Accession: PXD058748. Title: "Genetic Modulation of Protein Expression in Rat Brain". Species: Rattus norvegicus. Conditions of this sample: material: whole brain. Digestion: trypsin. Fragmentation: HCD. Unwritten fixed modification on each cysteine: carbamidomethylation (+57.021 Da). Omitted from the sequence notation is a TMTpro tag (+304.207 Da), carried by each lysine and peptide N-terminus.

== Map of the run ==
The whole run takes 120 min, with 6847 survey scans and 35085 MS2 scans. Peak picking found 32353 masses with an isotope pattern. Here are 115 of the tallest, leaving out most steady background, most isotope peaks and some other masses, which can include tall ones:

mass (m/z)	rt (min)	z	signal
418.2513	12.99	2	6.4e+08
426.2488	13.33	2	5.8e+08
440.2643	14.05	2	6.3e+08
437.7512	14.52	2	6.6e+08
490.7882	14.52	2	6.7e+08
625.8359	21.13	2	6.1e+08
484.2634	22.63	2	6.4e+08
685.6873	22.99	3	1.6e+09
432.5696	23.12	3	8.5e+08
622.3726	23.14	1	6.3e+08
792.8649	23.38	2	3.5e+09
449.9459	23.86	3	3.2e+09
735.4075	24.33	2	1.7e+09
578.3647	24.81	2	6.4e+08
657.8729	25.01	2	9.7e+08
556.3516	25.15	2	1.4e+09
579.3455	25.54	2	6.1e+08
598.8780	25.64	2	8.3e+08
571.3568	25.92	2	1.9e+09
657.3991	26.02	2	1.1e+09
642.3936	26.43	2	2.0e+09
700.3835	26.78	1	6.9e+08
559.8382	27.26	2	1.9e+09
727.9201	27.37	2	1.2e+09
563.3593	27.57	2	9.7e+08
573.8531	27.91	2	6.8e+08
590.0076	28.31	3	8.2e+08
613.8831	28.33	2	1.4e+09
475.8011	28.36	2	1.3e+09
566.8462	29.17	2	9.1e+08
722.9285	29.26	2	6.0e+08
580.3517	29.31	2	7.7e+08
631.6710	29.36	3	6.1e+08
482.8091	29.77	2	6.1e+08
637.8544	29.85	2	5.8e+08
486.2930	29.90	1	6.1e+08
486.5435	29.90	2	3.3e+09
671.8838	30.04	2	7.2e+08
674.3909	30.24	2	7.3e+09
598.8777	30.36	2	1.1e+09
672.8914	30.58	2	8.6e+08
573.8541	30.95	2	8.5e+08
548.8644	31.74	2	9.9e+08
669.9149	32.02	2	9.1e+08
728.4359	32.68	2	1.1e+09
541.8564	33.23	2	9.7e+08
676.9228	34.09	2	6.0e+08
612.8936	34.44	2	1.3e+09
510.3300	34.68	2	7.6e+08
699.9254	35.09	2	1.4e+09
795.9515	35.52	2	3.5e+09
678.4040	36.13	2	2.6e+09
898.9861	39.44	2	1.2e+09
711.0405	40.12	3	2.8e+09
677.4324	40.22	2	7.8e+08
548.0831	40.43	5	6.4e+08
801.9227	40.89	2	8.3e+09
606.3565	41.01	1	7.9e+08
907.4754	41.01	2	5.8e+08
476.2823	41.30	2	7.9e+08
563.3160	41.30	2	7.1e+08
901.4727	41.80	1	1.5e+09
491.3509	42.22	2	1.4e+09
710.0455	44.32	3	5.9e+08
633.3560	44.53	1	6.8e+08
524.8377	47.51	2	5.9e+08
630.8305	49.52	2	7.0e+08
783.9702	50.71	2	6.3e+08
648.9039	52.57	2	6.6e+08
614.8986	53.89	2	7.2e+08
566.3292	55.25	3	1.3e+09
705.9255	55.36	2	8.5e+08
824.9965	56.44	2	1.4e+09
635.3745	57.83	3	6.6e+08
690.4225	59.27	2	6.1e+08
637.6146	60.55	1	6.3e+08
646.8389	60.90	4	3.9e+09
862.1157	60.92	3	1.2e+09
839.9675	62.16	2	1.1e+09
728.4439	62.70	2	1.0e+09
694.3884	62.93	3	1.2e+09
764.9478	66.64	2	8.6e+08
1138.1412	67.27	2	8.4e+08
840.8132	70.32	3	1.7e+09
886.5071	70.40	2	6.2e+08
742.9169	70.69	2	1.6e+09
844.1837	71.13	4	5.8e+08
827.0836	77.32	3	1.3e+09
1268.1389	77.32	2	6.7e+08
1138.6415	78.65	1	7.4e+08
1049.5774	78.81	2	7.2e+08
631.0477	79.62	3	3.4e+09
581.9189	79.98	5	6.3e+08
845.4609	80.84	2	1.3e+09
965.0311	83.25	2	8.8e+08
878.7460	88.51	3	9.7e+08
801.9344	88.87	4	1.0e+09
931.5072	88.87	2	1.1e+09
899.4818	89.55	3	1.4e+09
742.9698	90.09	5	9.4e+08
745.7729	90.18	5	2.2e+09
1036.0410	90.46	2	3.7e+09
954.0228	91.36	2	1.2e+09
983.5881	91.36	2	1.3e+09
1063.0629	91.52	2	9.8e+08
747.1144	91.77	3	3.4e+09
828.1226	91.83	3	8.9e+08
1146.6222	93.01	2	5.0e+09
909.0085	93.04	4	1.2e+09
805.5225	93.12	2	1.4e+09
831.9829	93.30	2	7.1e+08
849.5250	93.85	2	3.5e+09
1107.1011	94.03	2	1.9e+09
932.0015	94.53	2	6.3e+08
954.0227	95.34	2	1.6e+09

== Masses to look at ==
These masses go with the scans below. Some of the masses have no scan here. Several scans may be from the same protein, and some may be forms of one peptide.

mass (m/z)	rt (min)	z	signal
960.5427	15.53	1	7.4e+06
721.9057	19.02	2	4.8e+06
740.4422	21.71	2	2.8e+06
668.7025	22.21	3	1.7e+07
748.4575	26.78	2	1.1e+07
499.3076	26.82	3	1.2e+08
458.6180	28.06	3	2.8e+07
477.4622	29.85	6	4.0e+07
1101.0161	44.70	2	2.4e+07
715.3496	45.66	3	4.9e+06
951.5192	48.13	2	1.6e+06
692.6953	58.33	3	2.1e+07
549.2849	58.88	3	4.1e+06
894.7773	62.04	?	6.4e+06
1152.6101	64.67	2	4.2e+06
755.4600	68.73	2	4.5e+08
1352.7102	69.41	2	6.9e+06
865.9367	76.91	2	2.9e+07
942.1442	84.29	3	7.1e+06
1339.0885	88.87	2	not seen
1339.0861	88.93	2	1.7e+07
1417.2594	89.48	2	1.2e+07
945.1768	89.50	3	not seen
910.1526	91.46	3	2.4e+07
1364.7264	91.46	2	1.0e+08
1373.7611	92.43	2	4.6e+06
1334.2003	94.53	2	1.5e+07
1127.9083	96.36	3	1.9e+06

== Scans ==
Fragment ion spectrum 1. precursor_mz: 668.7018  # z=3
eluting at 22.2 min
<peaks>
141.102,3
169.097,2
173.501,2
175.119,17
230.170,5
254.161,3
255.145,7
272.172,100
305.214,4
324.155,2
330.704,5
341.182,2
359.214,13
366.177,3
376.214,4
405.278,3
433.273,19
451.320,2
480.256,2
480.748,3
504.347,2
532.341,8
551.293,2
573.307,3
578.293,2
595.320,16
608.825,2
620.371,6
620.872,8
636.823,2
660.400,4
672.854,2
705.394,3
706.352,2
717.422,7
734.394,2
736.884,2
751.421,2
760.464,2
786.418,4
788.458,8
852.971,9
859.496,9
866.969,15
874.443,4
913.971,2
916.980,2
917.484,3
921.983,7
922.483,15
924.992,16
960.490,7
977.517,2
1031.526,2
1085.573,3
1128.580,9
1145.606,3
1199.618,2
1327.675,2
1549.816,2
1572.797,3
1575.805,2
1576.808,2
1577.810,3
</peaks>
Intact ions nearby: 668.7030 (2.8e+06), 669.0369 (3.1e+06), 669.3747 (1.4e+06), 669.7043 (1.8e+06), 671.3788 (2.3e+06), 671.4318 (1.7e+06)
Matched peaks:
141.102  int. AP-CO
169.097  int. AP
175.119  y1+
254.161  y2-H2O+
255.145  y2-NH3+
272.172  y2+
305.214  whole tag
324.155  int. PPE
376.214  y6++
405.278  a1+
433.273  b1+
480.256  y4-H2O+
480.748  y8-NH3++
504.347  a2+
532.341  b2+
551.293  int. PAPER
573.307  y10++
578.293  y5-NH3+
595.320  y5+
608.825  y11++
660.400  b3+
672.854  y13++
705.394  b11++
706.352  int. PERPPE
717.422  b4+
734.394  y6-NH3+
736.884  y14++
751.421  y6+
760.464  a5+
786.418  y15++
788.458  b5+
859.496  b6+
866.969  b14++
960.490  y8-NH3+
977.517  y8+
1031.526  y9-NH3+
1128.580  y10-NH3+
1145.606  y10+
1199.618  y11-NH3+
1327.675  y13-NH3+
Top candidate: QVQGAAPAPERPPEPR
Estimated probability: 0.99
Protein: Rho GTPase activating protein 32 (Arhgap32, A0ABK0LN08)

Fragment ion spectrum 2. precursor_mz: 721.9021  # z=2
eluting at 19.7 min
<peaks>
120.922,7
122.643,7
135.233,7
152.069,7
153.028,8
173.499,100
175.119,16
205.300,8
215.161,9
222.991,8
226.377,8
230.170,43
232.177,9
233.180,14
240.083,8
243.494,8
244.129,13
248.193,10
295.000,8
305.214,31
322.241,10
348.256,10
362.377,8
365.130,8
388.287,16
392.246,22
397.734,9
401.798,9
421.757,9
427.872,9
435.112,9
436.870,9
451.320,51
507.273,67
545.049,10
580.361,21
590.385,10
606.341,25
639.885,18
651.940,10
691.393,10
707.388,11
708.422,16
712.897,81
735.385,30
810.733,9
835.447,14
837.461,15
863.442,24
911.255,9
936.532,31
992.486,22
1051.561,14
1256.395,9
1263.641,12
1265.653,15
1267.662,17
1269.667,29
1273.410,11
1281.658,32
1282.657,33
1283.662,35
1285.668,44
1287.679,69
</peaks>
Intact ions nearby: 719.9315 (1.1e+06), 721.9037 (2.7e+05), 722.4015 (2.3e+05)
Matched peaks:
305.214  whole tag
392.246  b1+
451.320  y1+
507.273  b2+
580.361  y2+
606.341  b3+
691.393  y3-NH3+
707.388  a4+
708.422  y3+
712.897  precursor-H2O++
735.385  b4+
835.447  a5+
837.461  y4+
863.442  b5+
936.532  y5+
992.486  b6+
1051.561  y6+
Top candidate: SDVEQEK
Estimated probability: 0.99
Protein: EH domain binding protein 1 (Ehbp1, F1LVX2)

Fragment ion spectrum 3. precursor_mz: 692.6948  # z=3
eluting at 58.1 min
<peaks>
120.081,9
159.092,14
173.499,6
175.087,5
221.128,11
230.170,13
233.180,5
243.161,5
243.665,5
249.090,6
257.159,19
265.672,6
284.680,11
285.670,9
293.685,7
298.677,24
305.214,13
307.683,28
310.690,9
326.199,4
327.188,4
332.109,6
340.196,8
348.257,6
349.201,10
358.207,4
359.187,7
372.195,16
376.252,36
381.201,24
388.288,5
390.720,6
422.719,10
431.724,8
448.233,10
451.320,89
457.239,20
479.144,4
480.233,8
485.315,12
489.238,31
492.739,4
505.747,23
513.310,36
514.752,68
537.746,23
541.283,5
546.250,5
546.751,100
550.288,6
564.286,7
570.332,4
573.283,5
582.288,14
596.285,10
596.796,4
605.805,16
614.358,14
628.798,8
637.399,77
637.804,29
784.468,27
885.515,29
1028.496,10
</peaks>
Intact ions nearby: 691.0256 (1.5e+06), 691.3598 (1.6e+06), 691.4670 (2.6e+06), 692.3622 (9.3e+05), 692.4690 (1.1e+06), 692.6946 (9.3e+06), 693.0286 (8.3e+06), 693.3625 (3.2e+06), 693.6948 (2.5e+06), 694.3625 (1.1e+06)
Matched peaks:
120.081  immonium F
159.092  immonium W
249.090  int. TM(+15.99)
257.159  b2++
298.677  b3-H2O++
305.214  whole tag
307.683  b3++
310.690  y2-NH3++
332.109  int. TDD
348.257  a1+
372.195  b4-H2O++
376.252  b1+
381.201  b4++
422.719  b5-H2O++
431.724  b5++
451.320  y1+
479.144  int. M(+15.99)TDD
480.233  b6-H2O++
485.315  a2+
489.238  b6++
513.310  b2+
537.746  b7-H2O++
546.751  b7++
596.285  b8++
614.358  b3+
637.399  y2+
637.804  b9-H2O++
784.468  y3+
885.515  y4+
1028.496  b7-CH4SO+
Top candidate: AHTM(+15.99)TDDVTFWK
Estimated probability: 0.99
Protein: Clathrin heavy chain 1 (Cltc, P11442)

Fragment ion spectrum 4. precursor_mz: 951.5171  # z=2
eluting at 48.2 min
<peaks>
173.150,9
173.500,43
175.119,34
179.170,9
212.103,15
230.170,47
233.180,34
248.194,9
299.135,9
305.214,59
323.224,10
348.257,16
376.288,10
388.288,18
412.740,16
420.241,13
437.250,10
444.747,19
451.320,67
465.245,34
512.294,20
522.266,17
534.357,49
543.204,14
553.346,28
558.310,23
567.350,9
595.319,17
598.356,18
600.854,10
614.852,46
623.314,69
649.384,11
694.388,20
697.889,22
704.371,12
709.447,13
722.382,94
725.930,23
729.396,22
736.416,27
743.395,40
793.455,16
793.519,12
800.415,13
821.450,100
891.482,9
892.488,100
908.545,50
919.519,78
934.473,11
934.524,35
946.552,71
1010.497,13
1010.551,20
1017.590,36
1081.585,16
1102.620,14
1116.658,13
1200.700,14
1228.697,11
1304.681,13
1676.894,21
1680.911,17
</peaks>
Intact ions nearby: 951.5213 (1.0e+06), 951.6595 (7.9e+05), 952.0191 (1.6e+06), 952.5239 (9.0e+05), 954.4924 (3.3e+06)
Matched peaks:
305.214  whole tag
437.250  a1+
451.320  y1+
465.245  b1+
522.266  b2+
534.357  y2-CH4SO+
595.319  a3+
598.356  y2+
623.314  b3+
649.384  y3-CH4SO+
694.388  a4+
704.371  b4-H2O+
722.382  b4+
736.416  y4-CH4SO+
793.455  a5+
800.415  y4+
821.450  b5+
892.488  b6+
919.519  precursor-CH4SO++
946.552  y6-CH4SO+
1010.551  y6+
1017.590  y7-CH4SO+
1081.585  y7+
1102.620  b8+
1116.658  y8-CH4SO+
1304.681  b10+
Top candidate: CGTVVAPISDM(+15.99)K
Estimated probability: 0.99
Protein: Inactive dipeptidyl peptidase 10 (Dpp10, Q6Q629)

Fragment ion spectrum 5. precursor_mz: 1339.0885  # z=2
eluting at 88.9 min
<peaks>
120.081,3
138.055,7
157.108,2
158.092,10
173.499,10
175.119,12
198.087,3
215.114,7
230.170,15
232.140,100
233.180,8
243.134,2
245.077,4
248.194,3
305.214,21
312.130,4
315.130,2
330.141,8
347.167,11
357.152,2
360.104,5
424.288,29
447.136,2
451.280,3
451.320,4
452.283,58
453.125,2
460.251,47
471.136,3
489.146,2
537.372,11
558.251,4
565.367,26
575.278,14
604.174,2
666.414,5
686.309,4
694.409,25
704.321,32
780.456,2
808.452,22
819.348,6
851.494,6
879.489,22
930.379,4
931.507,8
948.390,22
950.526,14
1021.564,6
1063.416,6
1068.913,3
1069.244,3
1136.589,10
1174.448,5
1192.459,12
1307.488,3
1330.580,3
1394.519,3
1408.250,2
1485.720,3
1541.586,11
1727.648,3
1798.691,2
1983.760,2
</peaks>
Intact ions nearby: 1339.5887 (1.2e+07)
Matched peaks:
120.081  immonium F
157.108  y1-H2O+
158.092  y1-NH3+
175.119  y1+
215.114  y2-NH3+
232.140  y2+
243.134  int. LE
245.077  int. DE
305.214  whole tag
315.130  int. ENA
330.141  y3-NH3+
347.167  y3+
360.104  int. DED
424.288  a1+
447.136  int. SDED
452.283  b1+
460.251  y4+
489.146  int. DEDE
537.372  a2+
558.251  y5-NH3+
565.367  b2+
575.278  y5+
666.414  a3+
686.309  y6-H2O+
694.409  b3+
704.321  y6+
780.456  a4+
808.452  b4+
819.348  y7+
851.494  a5+
879.489  b5+
930.379  y8-H2O+
948.390  y8+
950.526  b6+
1021.564  b7+
1063.416  y9+
1136.589  b8+
1174.448  y10-H2O+
1192.459  y10+
1307.488  y11+
1330.580  precursor-NH3++
1394.519  y12+
1485.720  b11+
1541.586  y13+
1727.648  y15+
1798.691  y16+
1983.760  y18+
Top candidate: FLENAAADFSDEDEDEDIDGR
Estimated probability: 0.99
Protein: Striatin (Strn, P70483)

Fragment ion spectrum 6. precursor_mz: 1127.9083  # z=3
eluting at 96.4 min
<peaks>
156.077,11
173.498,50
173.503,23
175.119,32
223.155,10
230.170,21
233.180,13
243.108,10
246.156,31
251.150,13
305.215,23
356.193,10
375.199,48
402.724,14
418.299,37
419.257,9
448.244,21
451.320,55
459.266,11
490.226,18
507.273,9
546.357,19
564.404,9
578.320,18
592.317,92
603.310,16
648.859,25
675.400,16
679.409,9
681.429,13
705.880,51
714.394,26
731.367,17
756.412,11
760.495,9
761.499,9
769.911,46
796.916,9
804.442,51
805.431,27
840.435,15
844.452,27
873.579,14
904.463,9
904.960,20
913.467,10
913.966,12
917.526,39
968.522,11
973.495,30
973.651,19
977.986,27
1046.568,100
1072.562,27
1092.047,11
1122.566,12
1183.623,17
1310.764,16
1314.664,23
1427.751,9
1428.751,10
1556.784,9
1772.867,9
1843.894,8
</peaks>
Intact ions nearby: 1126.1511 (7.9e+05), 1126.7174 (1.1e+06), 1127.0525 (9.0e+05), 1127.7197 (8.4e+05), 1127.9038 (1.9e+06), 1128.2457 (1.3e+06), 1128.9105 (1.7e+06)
Matched peaks:
175.119  y1+
223.155  int. HL-CO
243.108  int. NQ
246.156  y2+
251.150  int. HL
305.215  whole tag
356.193  int. LNQ
375.199  y3+
418.299  b1+
490.226  y4+
546.357  b2+
592.317  b7++
603.310  y5+
648.859  b8++
675.400  b3+
705.880  b9++
731.367  y6+
769.911  b10++
796.916  b11-NH3++
804.442  b4+
805.431  b11++
840.435  b12-NH3++
844.452  y7+
904.463  b13-H2O++
904.960  b13-NH3++
913.467  b13++
913.966  b13++ 13C
917.526  b5+
973.495  y8+
977.986  b14++
1046.568  b6+
1072.562  y9+
1183.623  b7+
1314.664  y11+
1427.751  y12+
1428.751  y12+ 13C
1556.784  y13+
1772.867  y15+
1843.894  y16+
Top candidate: IQEELEHLNQASEEINQVELQLDEAR
Estimated probability: 0.99
Protein: SH3 domain-binding protein 5 (Sh3bp5l, A0A8I6B595)

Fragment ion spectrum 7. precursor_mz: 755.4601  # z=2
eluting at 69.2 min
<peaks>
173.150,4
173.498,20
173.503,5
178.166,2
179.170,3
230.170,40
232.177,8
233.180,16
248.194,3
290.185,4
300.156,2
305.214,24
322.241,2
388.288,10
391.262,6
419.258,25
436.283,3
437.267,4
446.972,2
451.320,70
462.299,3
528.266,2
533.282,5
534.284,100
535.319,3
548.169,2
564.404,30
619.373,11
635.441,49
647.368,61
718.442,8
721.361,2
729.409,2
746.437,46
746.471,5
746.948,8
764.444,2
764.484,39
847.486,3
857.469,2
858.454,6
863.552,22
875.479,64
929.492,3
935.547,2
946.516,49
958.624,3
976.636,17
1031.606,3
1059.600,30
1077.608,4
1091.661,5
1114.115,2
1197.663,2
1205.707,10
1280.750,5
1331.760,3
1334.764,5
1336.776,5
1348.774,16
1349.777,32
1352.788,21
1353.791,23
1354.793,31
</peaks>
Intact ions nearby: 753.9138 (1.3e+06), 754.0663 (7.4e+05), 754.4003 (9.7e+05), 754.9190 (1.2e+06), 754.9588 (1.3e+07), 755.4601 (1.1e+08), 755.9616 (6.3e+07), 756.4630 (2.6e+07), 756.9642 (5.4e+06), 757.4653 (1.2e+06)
Matched peaks:
300.156  int. VEA
305.214  whole tag
391.262  a1+
419.258  b1+
451.320  y1+
534.284  b2+
564.404  y2+
619.373  a3+
635.441  y3+
647.368  b3+
718.442  a4+
729.409  b4-NH3+
746.437  b4+
746.471  y4-H2O+
746.948  precursor-NH3++
764.484  y4+
847.486  a5+
857.469  b5-H2O+
858.454  b5-NH3+
863.552  y5+
875.479  b5+
929.492  b6-NH3+
946.516  b6+
958.624  y6-H2O+
976.636  y6+
1031.606  a7+
1059.600  b7+
1091.661  y7+
Top candidate: NDLVEALK
Estimated probability: 0.99
Protein: F-actin-capping protein subunit beta (Capzb, Q5XI32)

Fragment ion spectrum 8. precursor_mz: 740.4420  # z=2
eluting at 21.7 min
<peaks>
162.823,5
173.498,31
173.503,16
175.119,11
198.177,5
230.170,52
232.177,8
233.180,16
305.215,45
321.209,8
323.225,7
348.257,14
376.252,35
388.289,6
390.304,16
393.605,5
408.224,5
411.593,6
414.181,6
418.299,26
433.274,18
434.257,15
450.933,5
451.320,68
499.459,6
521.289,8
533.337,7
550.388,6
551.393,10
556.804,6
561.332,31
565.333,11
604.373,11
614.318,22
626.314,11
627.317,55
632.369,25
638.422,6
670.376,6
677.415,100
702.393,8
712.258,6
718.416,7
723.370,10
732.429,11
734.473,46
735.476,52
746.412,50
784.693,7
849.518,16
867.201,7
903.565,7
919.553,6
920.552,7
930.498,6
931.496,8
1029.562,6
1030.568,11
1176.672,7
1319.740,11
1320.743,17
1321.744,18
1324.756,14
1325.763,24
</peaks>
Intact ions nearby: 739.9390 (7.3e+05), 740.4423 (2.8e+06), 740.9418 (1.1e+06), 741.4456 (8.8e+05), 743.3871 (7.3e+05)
Matched peaks:
305.215  whole tag
348.257  a1+
376.252  b1+
433.274  b2+
451.320  y1+
533.337  a3+
550.388  y2+
561.332  b3+
604.373  a4+
632.369  b4+
718.416  a5+
734.473  y4+
746.412  b5+
919.553  y6+
920.552  y6+ 13C
930.498  b7+
931.496  b7+ 13C
1029.562  b8+
Top candidate: AGQANPSVK
Estimated probability: 0.99
Protein: Inactive dipeptidyl peptidase 10 (Dpp10, Q6Q629)

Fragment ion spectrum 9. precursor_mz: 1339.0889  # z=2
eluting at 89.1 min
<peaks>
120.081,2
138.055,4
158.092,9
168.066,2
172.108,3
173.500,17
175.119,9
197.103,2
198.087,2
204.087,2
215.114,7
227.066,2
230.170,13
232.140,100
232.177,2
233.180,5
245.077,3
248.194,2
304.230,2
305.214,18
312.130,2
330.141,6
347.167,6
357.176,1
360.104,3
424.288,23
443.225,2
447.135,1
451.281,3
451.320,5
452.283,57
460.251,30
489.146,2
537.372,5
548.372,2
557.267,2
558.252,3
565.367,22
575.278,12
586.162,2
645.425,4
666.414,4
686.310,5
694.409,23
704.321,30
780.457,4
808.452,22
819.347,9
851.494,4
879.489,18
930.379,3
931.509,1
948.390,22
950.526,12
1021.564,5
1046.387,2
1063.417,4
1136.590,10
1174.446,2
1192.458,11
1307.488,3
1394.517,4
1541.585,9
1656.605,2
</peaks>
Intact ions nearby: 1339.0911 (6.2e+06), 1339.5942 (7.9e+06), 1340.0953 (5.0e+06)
The same precursor as scan 5 and at about the same time. The peaks in common include scan 5's y6+, y7+, y8+, y9+, y10+, y11+, y12+ and y13+.
Matched peaks:
120.081  immonium F
158.092  y1-NH3+
175.119  y1+
215.114  y2-NH3+
227.066  int. DE-H2O
232.140  y2+
245.077  int. DE
305.214  whole tag
330.141  y3-NH3+
347.167  y3+
357.176  int. LEN
360.104  int. DED
424.288  a1+
443.225  y4-NH3+
447.135  int. SDED
452.283  b1+
460.251  y4+
489.146  int. DEDE
537.372  a2+
557.267  y5-H2O+
558.252  y5-NH3+
565.367  b2+
575.278  y5+
666.414  a3+
686.310  y6-H2O+
694.409  b3+
704.321  y6+
780.457  a4+
808.452  b4+
819.347  y7+
851.494  a5+
879.489  b5+
930.379  y8-H2O+
948.390  y8+
950.526  b6+
1021.564  b7+
1046.387  y9-NH3+
1063.417  y9+
1136.590  b8+
1174.446  y10-H2O+
1192.458  y10+
1307.488  y11+
1394.517  y12+
1541.585  y13+
1656.605  y14+
Top candidate: FLENAAADFSDEDEDEDIDGR
Estimated probability: 0.99
Protein: Striatin (Strn, P70483)

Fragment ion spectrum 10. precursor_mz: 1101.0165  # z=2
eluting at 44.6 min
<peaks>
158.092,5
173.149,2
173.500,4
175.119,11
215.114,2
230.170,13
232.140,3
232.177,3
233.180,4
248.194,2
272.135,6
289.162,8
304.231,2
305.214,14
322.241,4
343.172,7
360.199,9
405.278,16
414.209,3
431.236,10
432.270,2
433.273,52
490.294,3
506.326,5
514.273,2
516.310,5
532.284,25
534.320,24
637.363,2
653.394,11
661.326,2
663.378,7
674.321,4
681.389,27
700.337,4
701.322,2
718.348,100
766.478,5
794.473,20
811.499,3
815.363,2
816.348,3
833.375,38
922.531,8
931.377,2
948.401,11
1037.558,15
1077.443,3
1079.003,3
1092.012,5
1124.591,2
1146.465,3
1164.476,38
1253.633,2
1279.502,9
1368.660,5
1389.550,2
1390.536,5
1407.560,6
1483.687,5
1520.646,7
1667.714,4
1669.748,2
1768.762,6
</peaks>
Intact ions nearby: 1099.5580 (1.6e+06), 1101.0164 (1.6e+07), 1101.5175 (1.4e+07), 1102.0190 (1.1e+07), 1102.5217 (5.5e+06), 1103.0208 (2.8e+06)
Matched peaks:
158.092  y1-NH3+
175.119  y1+
215.114  y2-NH3+
232.140  y2+
272.135  y3-NH3+
289.162  y3+
305.214  whole tag
343.172  y4-NH3+
360.199  y4+
405.278  a1+
414.209  y5-NH3+
431.236  y5+
433.273  b1+
506.326  a2+
514.273  y6-H2O+
516.310  b2-H2O+
532.284  y6+
534.320  b2+
653.394  a3+
661.326  y7+
663.378  b3-H2O+
681.389  b3+
700.337  y8-H2O+
701.322  y8-NH3+
718.348  y8+
766.478  a4+
794.473  b4+
815.363  y9-H2O+
816.348  y9-NH3+
833.375  y9+
922.531  b5+
931.377  y10-NH3+
948.401  y10+
1037.558  b6+
1077.443  y11+
1092.012  precursor-H2O++
1124.591  b7+
1146.465  y12-H2O+
1164.476  y12+
1253.633  b8+
1279.502  y13+
1368.660  b9+
1389.550  y14-H2O+
1390.536  y14-NH3+
1407.560  y14+
1483.687  b10+
1520.646  y15+
1667.714  y16+
1669.748  b12+
1768.762  y17+
Top candidate: QTFLQDSEDDGETAAGGR
Estimated probability: 0.99
Protein: Protein IMPACT (Impact, Q5GFD9)

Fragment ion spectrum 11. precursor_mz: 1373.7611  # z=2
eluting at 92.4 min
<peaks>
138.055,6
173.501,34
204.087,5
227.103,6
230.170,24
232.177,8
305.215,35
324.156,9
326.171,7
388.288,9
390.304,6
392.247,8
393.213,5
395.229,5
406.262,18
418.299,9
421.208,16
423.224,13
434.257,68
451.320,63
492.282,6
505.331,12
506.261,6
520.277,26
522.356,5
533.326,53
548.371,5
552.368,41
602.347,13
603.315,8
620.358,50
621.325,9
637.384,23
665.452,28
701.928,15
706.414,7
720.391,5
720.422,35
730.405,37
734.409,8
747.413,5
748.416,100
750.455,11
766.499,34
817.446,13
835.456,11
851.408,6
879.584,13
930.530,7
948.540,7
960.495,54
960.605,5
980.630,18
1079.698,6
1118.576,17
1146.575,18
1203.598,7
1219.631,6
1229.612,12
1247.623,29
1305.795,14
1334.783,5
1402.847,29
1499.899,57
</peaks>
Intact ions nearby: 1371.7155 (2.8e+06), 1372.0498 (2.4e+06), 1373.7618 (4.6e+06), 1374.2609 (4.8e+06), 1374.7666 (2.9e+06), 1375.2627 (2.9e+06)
Matched peaks:
227.103  int. PE
305.215  whole tag
324.156  int. PPE
326.171  int. PEV
393.213  int. TPPP
406.262  a1+
421.208  int. PPPE
423.224  int. PPEV
434.257  b1+
451.320  y1+
505.331  a2+
520.277  int. PPPEV
533.326  b2+
552.368  y2+
602.347  b3-H2O+
620.358  b3+
621.325  int. PPPEVT
665.452  y3+
701.928  y10++
720.422  a4+
730.405  b4-H2O+
748.416  b4+
750.455  y11++
766.499  y4+
879.584  y5+
960.495  b6+
980.630  y6+
1079.698  y7+
1118.576  a7+
1146.575  b7+
1219.631  a8+
1229.612  b8-H2O+
1247.623  b8+
1305.795  y9+
1402.847  y10+
1499.899  y11+
Top candidate: EVSQPDWTPPPEVTLTLTK
Estimated probability: 0.99
Protein: Protein disulfide-isomerase A4 (Pdia4, P38659)

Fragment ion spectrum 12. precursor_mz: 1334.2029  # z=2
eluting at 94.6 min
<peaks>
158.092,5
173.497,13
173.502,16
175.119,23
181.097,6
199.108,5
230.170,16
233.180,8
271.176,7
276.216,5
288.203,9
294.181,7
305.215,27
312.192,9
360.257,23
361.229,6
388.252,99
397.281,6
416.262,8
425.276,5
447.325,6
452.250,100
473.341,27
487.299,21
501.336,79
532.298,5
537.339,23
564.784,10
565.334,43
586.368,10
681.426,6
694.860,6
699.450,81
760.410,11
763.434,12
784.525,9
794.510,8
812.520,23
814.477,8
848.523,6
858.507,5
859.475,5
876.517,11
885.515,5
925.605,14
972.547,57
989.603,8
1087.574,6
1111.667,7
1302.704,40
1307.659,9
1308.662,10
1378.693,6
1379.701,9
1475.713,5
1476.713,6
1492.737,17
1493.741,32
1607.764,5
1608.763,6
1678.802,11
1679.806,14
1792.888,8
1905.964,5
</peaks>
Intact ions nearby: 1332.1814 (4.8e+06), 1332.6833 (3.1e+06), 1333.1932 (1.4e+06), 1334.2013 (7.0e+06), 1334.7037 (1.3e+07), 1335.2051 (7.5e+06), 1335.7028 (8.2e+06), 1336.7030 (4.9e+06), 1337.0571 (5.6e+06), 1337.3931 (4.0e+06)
Matched peaks:
158.092  y1-NH3+
175.119  y1+
181.097  int. PT-H2O
199.108  int. PT
271.176  y2-NH3+
288.203  y2+
294.181  int. LPT-H2O
305.215  whole tag
312.192  int. LPT
416.262  y3+
425.276  int. LPTI
452.250  b1+
487.299  y4+
501.336  b2-CH4SO+
537.339  a2+
565.334  b2+
586.368  y5+
699.450  y6+
763.434  b4+
812.520  b5-CH4SO+
814.477  y7+
848.523  a5+
858.507  b5-H2O+
876.517  b5+
885.515  y8+
925.605  b6-CH4SO+
972.547  y9+
989.603  b6+
1087.574  y10+
1111.667  b8-CH4SO+
1307.659  y12+
1308.662  y12+ 13C
1378.693  y13+
1379.701  y13+ 13C
1475.713  y14-NH3+
1476.713  y14-NH3+ 13C
1492.737  y14+
1607.764  y15+
1608.763  y15+ 13C
1678.802  y16+
1679.806  y16+ 13C
Top candidate: M(+15.99)LPTIIADNAGYDSADLVAQLR
Estimated probability: 0.99
Protein: T-complex protein 1 subunit beta (Cct2, Q5XIM9)

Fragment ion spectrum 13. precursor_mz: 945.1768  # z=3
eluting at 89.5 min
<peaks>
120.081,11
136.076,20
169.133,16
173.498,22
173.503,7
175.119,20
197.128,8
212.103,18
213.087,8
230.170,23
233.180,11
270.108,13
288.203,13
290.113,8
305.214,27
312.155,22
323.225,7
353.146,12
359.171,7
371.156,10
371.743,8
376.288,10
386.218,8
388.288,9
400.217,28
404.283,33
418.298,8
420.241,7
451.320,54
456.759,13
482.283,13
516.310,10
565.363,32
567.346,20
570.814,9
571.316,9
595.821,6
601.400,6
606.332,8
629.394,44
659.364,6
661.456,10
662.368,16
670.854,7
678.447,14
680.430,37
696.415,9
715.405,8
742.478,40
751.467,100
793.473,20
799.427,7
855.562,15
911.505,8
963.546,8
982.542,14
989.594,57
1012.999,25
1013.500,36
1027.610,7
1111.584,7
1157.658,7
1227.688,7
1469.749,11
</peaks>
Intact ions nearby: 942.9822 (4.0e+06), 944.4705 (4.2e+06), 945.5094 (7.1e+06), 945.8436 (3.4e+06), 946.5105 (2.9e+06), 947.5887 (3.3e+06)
Matched peaks:
136.076  immonium Y
270.108  int. PDG
305.214  whole tag
312.155  int. PVD
371.156  int. PDGT
376.288  a1+
404.283  b1+
451.320  y1+
565.363  y2+
567.346  b2+
678.447  y3+
680.430  b3+
751.467  b4+
793.473  y4+
963.546  b6+
989.594  y6+
Top candidate: VYLAPDGTSSEYGSIPVDINK
Estimated probability: 0.99
Protein: Plexin-B2 (Plxnb2, A6K7K6)

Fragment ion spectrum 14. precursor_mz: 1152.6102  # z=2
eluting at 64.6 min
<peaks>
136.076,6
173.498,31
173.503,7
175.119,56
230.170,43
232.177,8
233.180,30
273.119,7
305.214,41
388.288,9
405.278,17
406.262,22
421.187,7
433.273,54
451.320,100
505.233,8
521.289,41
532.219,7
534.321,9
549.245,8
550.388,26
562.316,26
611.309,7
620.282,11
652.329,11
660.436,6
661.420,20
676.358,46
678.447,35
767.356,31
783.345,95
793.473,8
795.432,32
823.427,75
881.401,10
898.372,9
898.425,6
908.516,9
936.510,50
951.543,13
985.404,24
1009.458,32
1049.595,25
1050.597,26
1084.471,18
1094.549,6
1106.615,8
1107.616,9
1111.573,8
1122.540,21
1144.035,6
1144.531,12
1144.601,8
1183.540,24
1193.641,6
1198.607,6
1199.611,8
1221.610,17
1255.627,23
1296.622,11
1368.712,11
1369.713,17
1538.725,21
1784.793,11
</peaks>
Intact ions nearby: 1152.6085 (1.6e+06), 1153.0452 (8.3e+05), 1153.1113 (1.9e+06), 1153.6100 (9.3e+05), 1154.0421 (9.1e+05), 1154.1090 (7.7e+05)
Matched peaks:
305.214  whole tag
405.278  a1+
433.273  b1+
451.320  y1+
534.321  a2+
550.388  y2+
562.316  b2+
660.436  y3-H2O+
661.420  y3-NH3+
676.358  b3+
678.447  y3+
793.473  y4+
795.432  a4+
823.427  b4+
908.516  a5+
936.510  b5+
951.543  y6+
1049.595  b6+
1050.597  b6+ 13C
1094.549  y7-NH3+
1106.615  b7+
1107.616  b7+ 13C
1111.573  y7+
1193.641  b8+
1198.607  y8+
1199.611  y8+ 13C
1255.627  y9+
1368.712  y10+
1369.713  y10+ 13C
Top candidate: QENFILGSCGTDQVK
Estimated probability: 0.99
Protein: Protein rogdi homolog (Rogdi, Q4V7D2)
Likely interfering peptide: TDMDNQIVVSDYAQMDR, charge 2, m/z 1153.04; its peaks: y1+ 175.119, y3+ 421.187, b2+ 521.289, y4+ 549.245, y5+ 620.282, b3+ 652.329, b4+ 767.356, y6+ 783.345, b5+ 881.401, y7+ 898.372, y8+ 985.404, b6+ 1009.458, y9+ 1084.471, b7+ 1122.540, y10+ 1183.540, b8+ 1221.610, y11+ 1296.622, y13+ 1538.725, y15+ 1784.793

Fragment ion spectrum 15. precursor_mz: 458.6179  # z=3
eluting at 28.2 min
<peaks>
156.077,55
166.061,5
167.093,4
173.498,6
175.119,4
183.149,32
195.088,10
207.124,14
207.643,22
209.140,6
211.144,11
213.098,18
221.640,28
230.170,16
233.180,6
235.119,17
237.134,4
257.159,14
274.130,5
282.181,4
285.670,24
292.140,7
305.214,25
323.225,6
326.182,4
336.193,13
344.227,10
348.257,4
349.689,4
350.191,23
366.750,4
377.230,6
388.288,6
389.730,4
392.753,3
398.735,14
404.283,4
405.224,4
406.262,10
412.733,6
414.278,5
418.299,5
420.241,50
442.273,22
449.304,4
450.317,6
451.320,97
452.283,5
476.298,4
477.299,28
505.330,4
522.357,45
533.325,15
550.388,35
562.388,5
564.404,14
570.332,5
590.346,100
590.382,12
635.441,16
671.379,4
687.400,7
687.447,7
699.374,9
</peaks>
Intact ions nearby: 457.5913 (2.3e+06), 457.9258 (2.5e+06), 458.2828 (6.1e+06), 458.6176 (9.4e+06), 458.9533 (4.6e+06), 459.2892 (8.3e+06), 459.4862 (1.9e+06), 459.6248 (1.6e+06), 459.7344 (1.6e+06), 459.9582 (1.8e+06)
Matched peaks:
292.140  int. GPH
305.214  whole tag
344.227  y3++
392.753  y4++
405.224  int. LGPH
412.733  b5++
420.241  b1+
451.320  y1+
505.330  a2+
533.325  b2+
550.388  y2+
590.346  b3+
687.400  b4+
687.447  y3+
Top candidate: DLGPHVK
Estimated probability: 0.99
Protein: RIMS-binding protein 2 (Rimbp2, Q9JIR1)

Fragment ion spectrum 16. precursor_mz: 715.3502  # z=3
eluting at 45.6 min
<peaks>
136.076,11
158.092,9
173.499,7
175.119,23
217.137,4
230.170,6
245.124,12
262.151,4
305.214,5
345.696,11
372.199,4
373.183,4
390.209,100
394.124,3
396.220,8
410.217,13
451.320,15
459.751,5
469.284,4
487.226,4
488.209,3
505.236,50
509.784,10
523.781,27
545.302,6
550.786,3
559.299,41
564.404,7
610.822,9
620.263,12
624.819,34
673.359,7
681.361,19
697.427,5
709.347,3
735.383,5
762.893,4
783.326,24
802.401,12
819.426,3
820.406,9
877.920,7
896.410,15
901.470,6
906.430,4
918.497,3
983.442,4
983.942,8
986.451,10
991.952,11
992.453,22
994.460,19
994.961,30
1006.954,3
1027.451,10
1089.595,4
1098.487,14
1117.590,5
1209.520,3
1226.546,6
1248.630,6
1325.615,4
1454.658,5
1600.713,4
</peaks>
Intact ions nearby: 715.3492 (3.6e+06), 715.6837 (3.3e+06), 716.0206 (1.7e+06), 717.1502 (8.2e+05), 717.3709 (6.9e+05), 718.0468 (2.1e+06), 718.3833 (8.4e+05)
Matched peaks:
136.076  immonium Y
158.092  y1-NH3+
175.119  y1+
245.124  y2-NH3+
262.151  y2+
305.214  whole tag
345.696  b3++
372.199  y4-H2O+
373.183  y4-NH3+
390.209  y4+
394.124  int. YDD
410.217  b4++
459.751  b5++
487.226  y5-H2O+
488.209  y5-NH3+
505.236  y5+
523.781  b6++
550.786  b7-NH3++
559.299  b7++
620.263  y6+
624.819  b8++
673.359  b3-NH3+
681.361  b9++
709.347  precursor-H2O+++
762.893  b10++
783.326  y7+
802.401  b4-NH3+
819.426  b4+
820.406  b11++
877.920  b12++
896.410  y8+
901.470  b5-NH3+
906.430  b13++
918.497  b5+
1027.451  y9+
1089.595  a7+
1098.487  y10+
1117.590  b7+
1209.520  y11-NH3+
1226.546  y11+
1248.630  b8+
1325.615  y12+
1454.658  y13+
Top candidate: NRDEVQAMIYDDGASR
Estimated probability: 0.99
Protein: Complement C1q tumor necrosis factor-related protein 4 (C1qtnf4, A6HN85)

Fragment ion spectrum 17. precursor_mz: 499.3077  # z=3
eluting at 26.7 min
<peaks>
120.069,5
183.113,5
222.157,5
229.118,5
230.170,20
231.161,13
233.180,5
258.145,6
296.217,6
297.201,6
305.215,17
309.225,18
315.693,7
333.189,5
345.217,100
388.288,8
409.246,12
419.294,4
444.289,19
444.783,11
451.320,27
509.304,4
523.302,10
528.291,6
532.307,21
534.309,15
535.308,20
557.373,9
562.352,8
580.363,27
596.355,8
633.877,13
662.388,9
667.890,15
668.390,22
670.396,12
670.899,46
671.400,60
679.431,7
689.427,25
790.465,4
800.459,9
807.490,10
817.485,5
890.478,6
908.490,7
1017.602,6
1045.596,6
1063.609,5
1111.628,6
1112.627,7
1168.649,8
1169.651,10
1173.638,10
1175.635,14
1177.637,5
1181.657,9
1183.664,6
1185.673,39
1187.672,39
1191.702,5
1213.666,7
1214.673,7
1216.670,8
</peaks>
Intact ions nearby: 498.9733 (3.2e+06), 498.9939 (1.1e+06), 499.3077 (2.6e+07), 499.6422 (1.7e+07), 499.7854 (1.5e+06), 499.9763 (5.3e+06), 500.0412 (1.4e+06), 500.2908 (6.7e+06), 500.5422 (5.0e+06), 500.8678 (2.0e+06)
Matched peaks:
231.161  b1++
305.215  whole tag
345.217  b3++
409.246  b4++
451.320  y1+
523.302  b6++
557.373  b2-NH3+
562.352  y2-H2O+
580.363  y2+
679.431  y3+
689.427  b3+
790.465  y4-NH3+
800.459  b4-NH3+
807.490  y4+
817.485  b4+
1017.602  a6+
1045.596  b6+
Top candidate: RLDQVEK
Estimated probability: 0.99
Protein: ATP synthase peripheral stalk subunit OSCP, mitochondrial (Atp5po, Q06647)

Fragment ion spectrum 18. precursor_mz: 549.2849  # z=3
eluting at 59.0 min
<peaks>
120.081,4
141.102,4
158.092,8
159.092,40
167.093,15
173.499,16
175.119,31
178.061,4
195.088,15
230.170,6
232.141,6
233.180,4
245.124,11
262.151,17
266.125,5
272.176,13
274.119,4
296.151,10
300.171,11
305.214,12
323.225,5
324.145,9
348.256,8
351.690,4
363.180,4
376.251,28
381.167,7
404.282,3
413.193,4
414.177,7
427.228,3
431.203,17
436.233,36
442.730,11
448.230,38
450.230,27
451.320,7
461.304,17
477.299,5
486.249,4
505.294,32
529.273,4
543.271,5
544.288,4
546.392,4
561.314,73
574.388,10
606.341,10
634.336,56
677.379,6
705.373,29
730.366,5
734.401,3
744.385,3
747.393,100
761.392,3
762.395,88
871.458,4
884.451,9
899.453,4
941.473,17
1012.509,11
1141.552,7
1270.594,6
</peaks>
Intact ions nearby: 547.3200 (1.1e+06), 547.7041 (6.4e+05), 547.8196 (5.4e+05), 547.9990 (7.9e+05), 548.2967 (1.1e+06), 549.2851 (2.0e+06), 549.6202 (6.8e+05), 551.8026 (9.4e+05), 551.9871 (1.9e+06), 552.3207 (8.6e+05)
Matched peaks:
158.092  y1-NH3+
159.092  immonium W
167.093  int. GH-CO
175.119  y1+
195.088  int. GH
245.124  y2-NH3+
262.151  y2+
266.125  int. AGH
272.176  int. WL-CO
274.119  int. WS
296.151  int. HW-CO
300.171  int. WL
305.214  whole tag
324.145  int. HW
348.256  a1+
376.251  b1+
381.167  int. GHW
431.203  y3-NH3+
442.730  y6++
448.230  y3+
450.230  b6++
477.299  a2+
486.249  int. WLW
505.294  b2+
543.271  b7++
544.288  y4-NH3+
561.314  y4+
606.341  a3+
634.336  b3+
677.379  a4+
705.373  b4+
730.366  y5-NH3+
734.401  a5+
744.385  b5-H2O+
747.393  y5+
762.395  b5+
871.458  a6+
884.451  y6+
899.453  b6+
941.473  y7+
1012.509  y8+
1141.552  y9+
1270.594  y10+
Top candidate: AEEAGHWLWSR
Estimated probability: 0.99
Protein: Plexin-B2 (Plxnb2, A6K7K6)

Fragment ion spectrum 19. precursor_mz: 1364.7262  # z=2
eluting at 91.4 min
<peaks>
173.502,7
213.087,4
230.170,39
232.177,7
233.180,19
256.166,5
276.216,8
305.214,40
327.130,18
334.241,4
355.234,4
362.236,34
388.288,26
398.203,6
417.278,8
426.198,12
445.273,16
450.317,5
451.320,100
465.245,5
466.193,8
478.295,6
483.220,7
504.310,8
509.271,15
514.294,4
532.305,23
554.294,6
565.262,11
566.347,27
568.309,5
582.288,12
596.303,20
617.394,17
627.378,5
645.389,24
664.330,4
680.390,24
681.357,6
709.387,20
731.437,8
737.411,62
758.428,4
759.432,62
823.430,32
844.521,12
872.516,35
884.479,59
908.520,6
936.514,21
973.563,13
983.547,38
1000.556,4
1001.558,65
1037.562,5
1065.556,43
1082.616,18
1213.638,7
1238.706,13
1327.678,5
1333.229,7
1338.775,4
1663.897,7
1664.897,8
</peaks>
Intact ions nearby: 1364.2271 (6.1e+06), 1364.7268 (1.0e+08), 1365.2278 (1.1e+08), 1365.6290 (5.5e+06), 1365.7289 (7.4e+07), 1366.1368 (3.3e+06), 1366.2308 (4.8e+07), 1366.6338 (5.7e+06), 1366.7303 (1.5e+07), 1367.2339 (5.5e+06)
Matched peaks:
213.087  int. PD
256.166  int. VGV
305.214  whole tag
327.130  int. PDN
334.241  a1+
355.234  int. VGVV
362.236  b1+
426.198  int. PDNV
445.273  b2-CH4SO+
451.320  y1+
483.220  int. PDNVG
509.271  b2+
532.305  b3-CH4SO+
566.347  y2+
568.309  a3+
582.288  int. PDNVGV
596.303  b3+
645.389  b4-CH4SO+
680.390  y3+
709.387  b4+
737.411  y4+
759.432  b5-CH4SO+
823.430  b5+
872.516  b6-CH4SO+
884.479  y5+
908.520  a6+
936.514  b6+
983.547  y6+
1001.558  b7-CH4SO+
1037.562  a7+
1065.556  b7+
1082.616  y7+
1213.638  b9-CH4SO+
1238.706  y9+
1327.678  b10-CH4SO+
1663.897  y13+
1664.897  y13+ 13C
Top candidate: GM(+15.99)SLNLEPDNVGVVVFGNDK
Estimated probability: 0.99
Protein: ATP synthase F(1) complex subunit alpha, mitochondrial (Atp5f1a, P15999)

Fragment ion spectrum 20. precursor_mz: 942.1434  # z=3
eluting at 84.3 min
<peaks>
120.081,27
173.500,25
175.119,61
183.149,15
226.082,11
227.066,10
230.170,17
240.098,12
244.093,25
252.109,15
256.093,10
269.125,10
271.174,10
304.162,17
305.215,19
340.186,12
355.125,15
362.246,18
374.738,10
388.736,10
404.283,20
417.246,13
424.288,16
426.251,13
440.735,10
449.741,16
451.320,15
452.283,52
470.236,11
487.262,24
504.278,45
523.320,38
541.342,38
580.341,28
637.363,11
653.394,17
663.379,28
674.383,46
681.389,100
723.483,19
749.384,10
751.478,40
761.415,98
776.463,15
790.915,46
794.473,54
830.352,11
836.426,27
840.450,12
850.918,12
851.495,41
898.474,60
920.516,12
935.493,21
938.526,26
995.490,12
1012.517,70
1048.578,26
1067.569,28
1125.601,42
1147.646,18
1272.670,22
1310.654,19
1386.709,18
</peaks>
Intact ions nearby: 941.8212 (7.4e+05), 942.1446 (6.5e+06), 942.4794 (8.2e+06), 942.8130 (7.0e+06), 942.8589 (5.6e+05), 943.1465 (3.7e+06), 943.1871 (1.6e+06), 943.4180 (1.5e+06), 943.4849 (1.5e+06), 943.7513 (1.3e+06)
Matched peaks:
120.081  immonium F
175.119  y1+
244.093  int. QD
252.109  int. NH
304.162  y2+
305.215  whole tag
417.246  y3+
424.288  a1+
440.735  y8-H2O++
449.741  y8++
452.283  b1+
504.278  y4+
523.320  b2+
580.341  b3+
653.394  a4+
663.379  b4-H2O+
674.383  y6+
681.389  b4+
761.415  y7+
776.463  b5-H2O+
794.473  b5+
851.495  b6+
898.474  y8+
920.516  b7-H2O+
938.526  b7+
995.490  y9-NH3+
1012.517  y9+
1067.569  b8+
1125.601  y10+
1272.670  y11+
1310.654  b10+
1386.709  y12+
Top candidate: FAGTLGSEQDQNFLNHSGISLER
Estimated probability: 0.99
Protein: RIMS-binding protein 2 (Rimbp2, Q9JIR1)

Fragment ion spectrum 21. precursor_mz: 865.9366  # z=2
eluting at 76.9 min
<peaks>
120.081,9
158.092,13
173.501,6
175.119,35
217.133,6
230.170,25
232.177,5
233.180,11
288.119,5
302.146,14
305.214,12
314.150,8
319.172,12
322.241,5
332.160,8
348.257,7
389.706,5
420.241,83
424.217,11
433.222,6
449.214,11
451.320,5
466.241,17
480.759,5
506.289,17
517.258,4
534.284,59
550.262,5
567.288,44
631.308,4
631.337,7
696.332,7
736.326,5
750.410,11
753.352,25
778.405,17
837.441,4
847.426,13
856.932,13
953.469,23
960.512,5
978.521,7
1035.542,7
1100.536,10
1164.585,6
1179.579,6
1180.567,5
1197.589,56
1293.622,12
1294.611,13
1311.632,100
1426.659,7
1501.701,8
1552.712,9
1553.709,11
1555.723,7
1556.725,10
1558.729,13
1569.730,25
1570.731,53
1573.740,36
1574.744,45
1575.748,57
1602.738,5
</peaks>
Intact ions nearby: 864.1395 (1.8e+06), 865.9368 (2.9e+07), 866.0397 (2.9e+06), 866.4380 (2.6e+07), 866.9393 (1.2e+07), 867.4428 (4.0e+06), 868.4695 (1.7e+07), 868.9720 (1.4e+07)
Matched peaks:
120.081  immonium F
158.092  y1-NH3+
175.119  y1+
288.119  int. GET
302.146  y3-NH3+
305.214  whole tag
314.150  int. PFS-H2O
319.172  y3+
332.160  int. PFS
420.241  b1+
449.214  y4-NH3+
466.241  y4+
506.289  a2+
517.258  b2-NH3+
534.284  b2+
550.262  y5-NH3+
567.288  y5+
631.308  int. PFSLGE
631.337  b3+
696.332  y6+
736.326  y7-NH3+
750.410  a4+
753.352  y7+
778.405  b4+
847.426  b5-H2O+
856.932  precursor-H2O++
953.469  y9+
960.512  b6-H2O+
978.521  b6+
1035.542  b7+
1100.536  y10+
1164.585  b8+
1179.579  y11-H2O+
1180.567  y11-NH3+
1197.589  y11+
1293.622  y12-H2O+
1294.611  y12-NH3+
1311.632  y12+
Top candidate: DNPFSLGETFGSR
Estimated probability: 0.99
Protein: ADP-ribosylation factor GTPase-activating protein 2 (Arfgap2, Q3MID3)

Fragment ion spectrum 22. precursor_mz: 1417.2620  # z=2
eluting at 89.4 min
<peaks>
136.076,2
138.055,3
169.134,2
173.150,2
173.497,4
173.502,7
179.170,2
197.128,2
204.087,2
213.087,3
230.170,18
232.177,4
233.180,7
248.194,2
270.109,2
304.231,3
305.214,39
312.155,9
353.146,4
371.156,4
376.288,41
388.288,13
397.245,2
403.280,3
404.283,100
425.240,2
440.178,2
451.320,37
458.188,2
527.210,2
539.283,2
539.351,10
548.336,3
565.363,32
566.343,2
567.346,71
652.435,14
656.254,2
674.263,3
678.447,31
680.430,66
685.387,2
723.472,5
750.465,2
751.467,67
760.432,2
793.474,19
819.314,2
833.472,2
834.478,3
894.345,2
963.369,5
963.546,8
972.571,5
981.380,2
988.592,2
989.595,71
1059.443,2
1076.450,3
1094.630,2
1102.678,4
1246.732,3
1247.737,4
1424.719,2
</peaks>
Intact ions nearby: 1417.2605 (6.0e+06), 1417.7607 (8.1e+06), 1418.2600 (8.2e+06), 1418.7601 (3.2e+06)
Same neutral mass as scan 13, in a different charge state and at about the same time. The peaks in common include that scan's b3+, b4+, b6+, y1+, y2+, y3+, y4+ and y6+.
Matched peaks:
136.076  immonium Y
169.134  int. PV-CO
197.128  int. PV
213.087  int. PD
270.109  int. PDG
305.214  whole tag
312.155  int. PVD
371.156  int. PDGT
376.288  a1+
397.245  int. SIPV
404.283  b1+
425.240  int. IPVD
451.320  y1+
458.188  int. PDGTS
539.283  int. PVDIN
539.351  a2+
548.336  y2-NH3+
565.363  y2+
567.346  b2+
652.435  a3+
678.447  y3+
680.430  b3+
723.472  a4+
751.467  b4+
793.474  y4+
963.546  b6+
972.571  y6-NH3+
989.595  y6+
1102.678  y7+
1246.732  y9+
1247.737  y9+ 13C
1424.719  b11+
Top candidate: VYLAPDGTSSEYGSIPVDINK
Estimated probability: 0.99
Protein: Plexin-B2 (Plxnb2, A6K7K6)

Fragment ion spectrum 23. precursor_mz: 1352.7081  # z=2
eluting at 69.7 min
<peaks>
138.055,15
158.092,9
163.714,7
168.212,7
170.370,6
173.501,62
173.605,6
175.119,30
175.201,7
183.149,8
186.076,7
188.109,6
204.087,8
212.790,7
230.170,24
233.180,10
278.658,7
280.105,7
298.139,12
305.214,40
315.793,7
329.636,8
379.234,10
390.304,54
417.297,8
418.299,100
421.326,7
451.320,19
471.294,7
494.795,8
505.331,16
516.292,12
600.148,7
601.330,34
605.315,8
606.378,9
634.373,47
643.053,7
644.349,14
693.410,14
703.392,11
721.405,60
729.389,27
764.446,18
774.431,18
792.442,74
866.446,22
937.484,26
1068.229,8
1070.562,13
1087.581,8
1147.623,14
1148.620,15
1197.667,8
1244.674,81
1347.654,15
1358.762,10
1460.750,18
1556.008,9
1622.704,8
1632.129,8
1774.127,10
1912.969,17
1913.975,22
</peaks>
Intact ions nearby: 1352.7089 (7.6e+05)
Matched peaks:
158.092  y1-NH3+
175.119  y1+
298.139  int. APE
305.214  whole tag
379.234  int. PPIA
390.304  a1+
418.299  b1+
505.331  b2+
516.292  int. PPIAH
601.330  y5+
606.378  a3+
634.373  b3+
693.410  a4+
703.392  b4-H2O+
721.405  b4+
729.389  y7+
764.446  a5+
774.431  b5-H2O+
792.442  b5+
866.446  y8+
937.484  y9+
1147.623  y11+
1148.620  b20-H2O++
1244.674  y12+
1347.654  b10+
1460.750  b11+
1912.969  y18+
1913.975  y18+ 13C
Top candidate: ISESAPEAEELPPIAHGAPITDR
Estimated probability: 0.99
Protein: Protein IMPACT (Impact, Q5GFD9)

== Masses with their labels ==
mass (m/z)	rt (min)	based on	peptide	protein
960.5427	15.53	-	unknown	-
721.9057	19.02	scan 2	SDVEQEK	Ehbp1
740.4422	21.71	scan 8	AGQANPSVK	Dpp10
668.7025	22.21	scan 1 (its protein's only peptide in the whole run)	QVQGAAPAPERPPEPR	Arhgap32 (rests on one peptide)
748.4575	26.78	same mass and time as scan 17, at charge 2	RLDQVEK	Atp5po
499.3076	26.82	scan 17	RLDQVEK	Atp5po
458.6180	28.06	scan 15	DLGPHVK	Rimbp2
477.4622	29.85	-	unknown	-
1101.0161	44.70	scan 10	QTFLQDSEDDGETAAGGR	Impact
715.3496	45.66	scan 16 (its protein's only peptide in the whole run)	NRDEVQAMIYDDGASR	C1qtnf4 (rests on one peptide)
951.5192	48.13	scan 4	CGTVVAPISDM(+15.99)K	Dpp10
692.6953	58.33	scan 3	AHTM(+15.99)TDDVTFWK	Cltc
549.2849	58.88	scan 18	AEEAGHWLWSR	Plxnb2
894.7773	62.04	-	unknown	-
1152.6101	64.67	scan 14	QENFILGSCGTDQVK	Rogdi
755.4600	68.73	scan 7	NDLVEALK	Capzb
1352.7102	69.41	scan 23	ISESAPEAEELPPIAHGAPITDR	Impact
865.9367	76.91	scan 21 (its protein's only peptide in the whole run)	DNPFSLGETFGSR	Arfgap2 (rests on one peptide)
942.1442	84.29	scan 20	FAGTLGSEQDQNFLNHSGISLER	Rimbp2
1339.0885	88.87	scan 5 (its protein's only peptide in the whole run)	FLENAAADFSDEDEDEDIDGR	Strn (rests on one peptide)
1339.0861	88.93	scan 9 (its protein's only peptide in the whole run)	FLENAAADFSDEDEDEDIDGR	Strn (rests on one peptide)
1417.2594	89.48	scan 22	VYLAPDGTSSEYGSIPVDINK	Plxnb2
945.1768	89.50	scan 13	VYLAPDGTSSEYGSIPVDINK	Plxnb2
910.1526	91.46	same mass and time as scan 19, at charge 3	GM(+15.99)SLNLEPDNVGVVVFGNDK	Atp5f1a
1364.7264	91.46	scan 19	GM(+15.99)SLNLEPDNVGVVVFGNDK	Atp5f1a
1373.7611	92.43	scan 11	EVSQPDWTPPPEVTLTLTK	Pdia4
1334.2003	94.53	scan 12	M(+15.99)LPTIIADNAGYDSADLVAQLR	Cct2
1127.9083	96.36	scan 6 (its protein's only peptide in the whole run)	IQEELEHLNQASEEINQVELQLDEAR	Sh3bp5l (rests on one peptide)

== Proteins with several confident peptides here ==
- Scans 4 and 8: 2 peptides of Inactive dipeptidyl peptidase 10 (Dpp10, Q6Q629). These scans cover residues 285-293 and 670-681 of its 796 residues.
- Scans 10 and 23: 2 peptides of Protein IMPACT (Impact, Q5GFD9). These scans cover residues 158-180 and 228-245 of its 317 residues.
- Scans 13, 18 and 22: 2 peptides of Plexin-B2 (Plxnb2, A6K7K6). These scans cover residues 420-440 and 506-516 of its 1841 residues.
- Scans 15 and 20: 2 peptides of RIMS-binding protein 2 (Rimbp2, Q9JIR1). These scans cover residues 236-258 and 607-613 of its 1049 residues.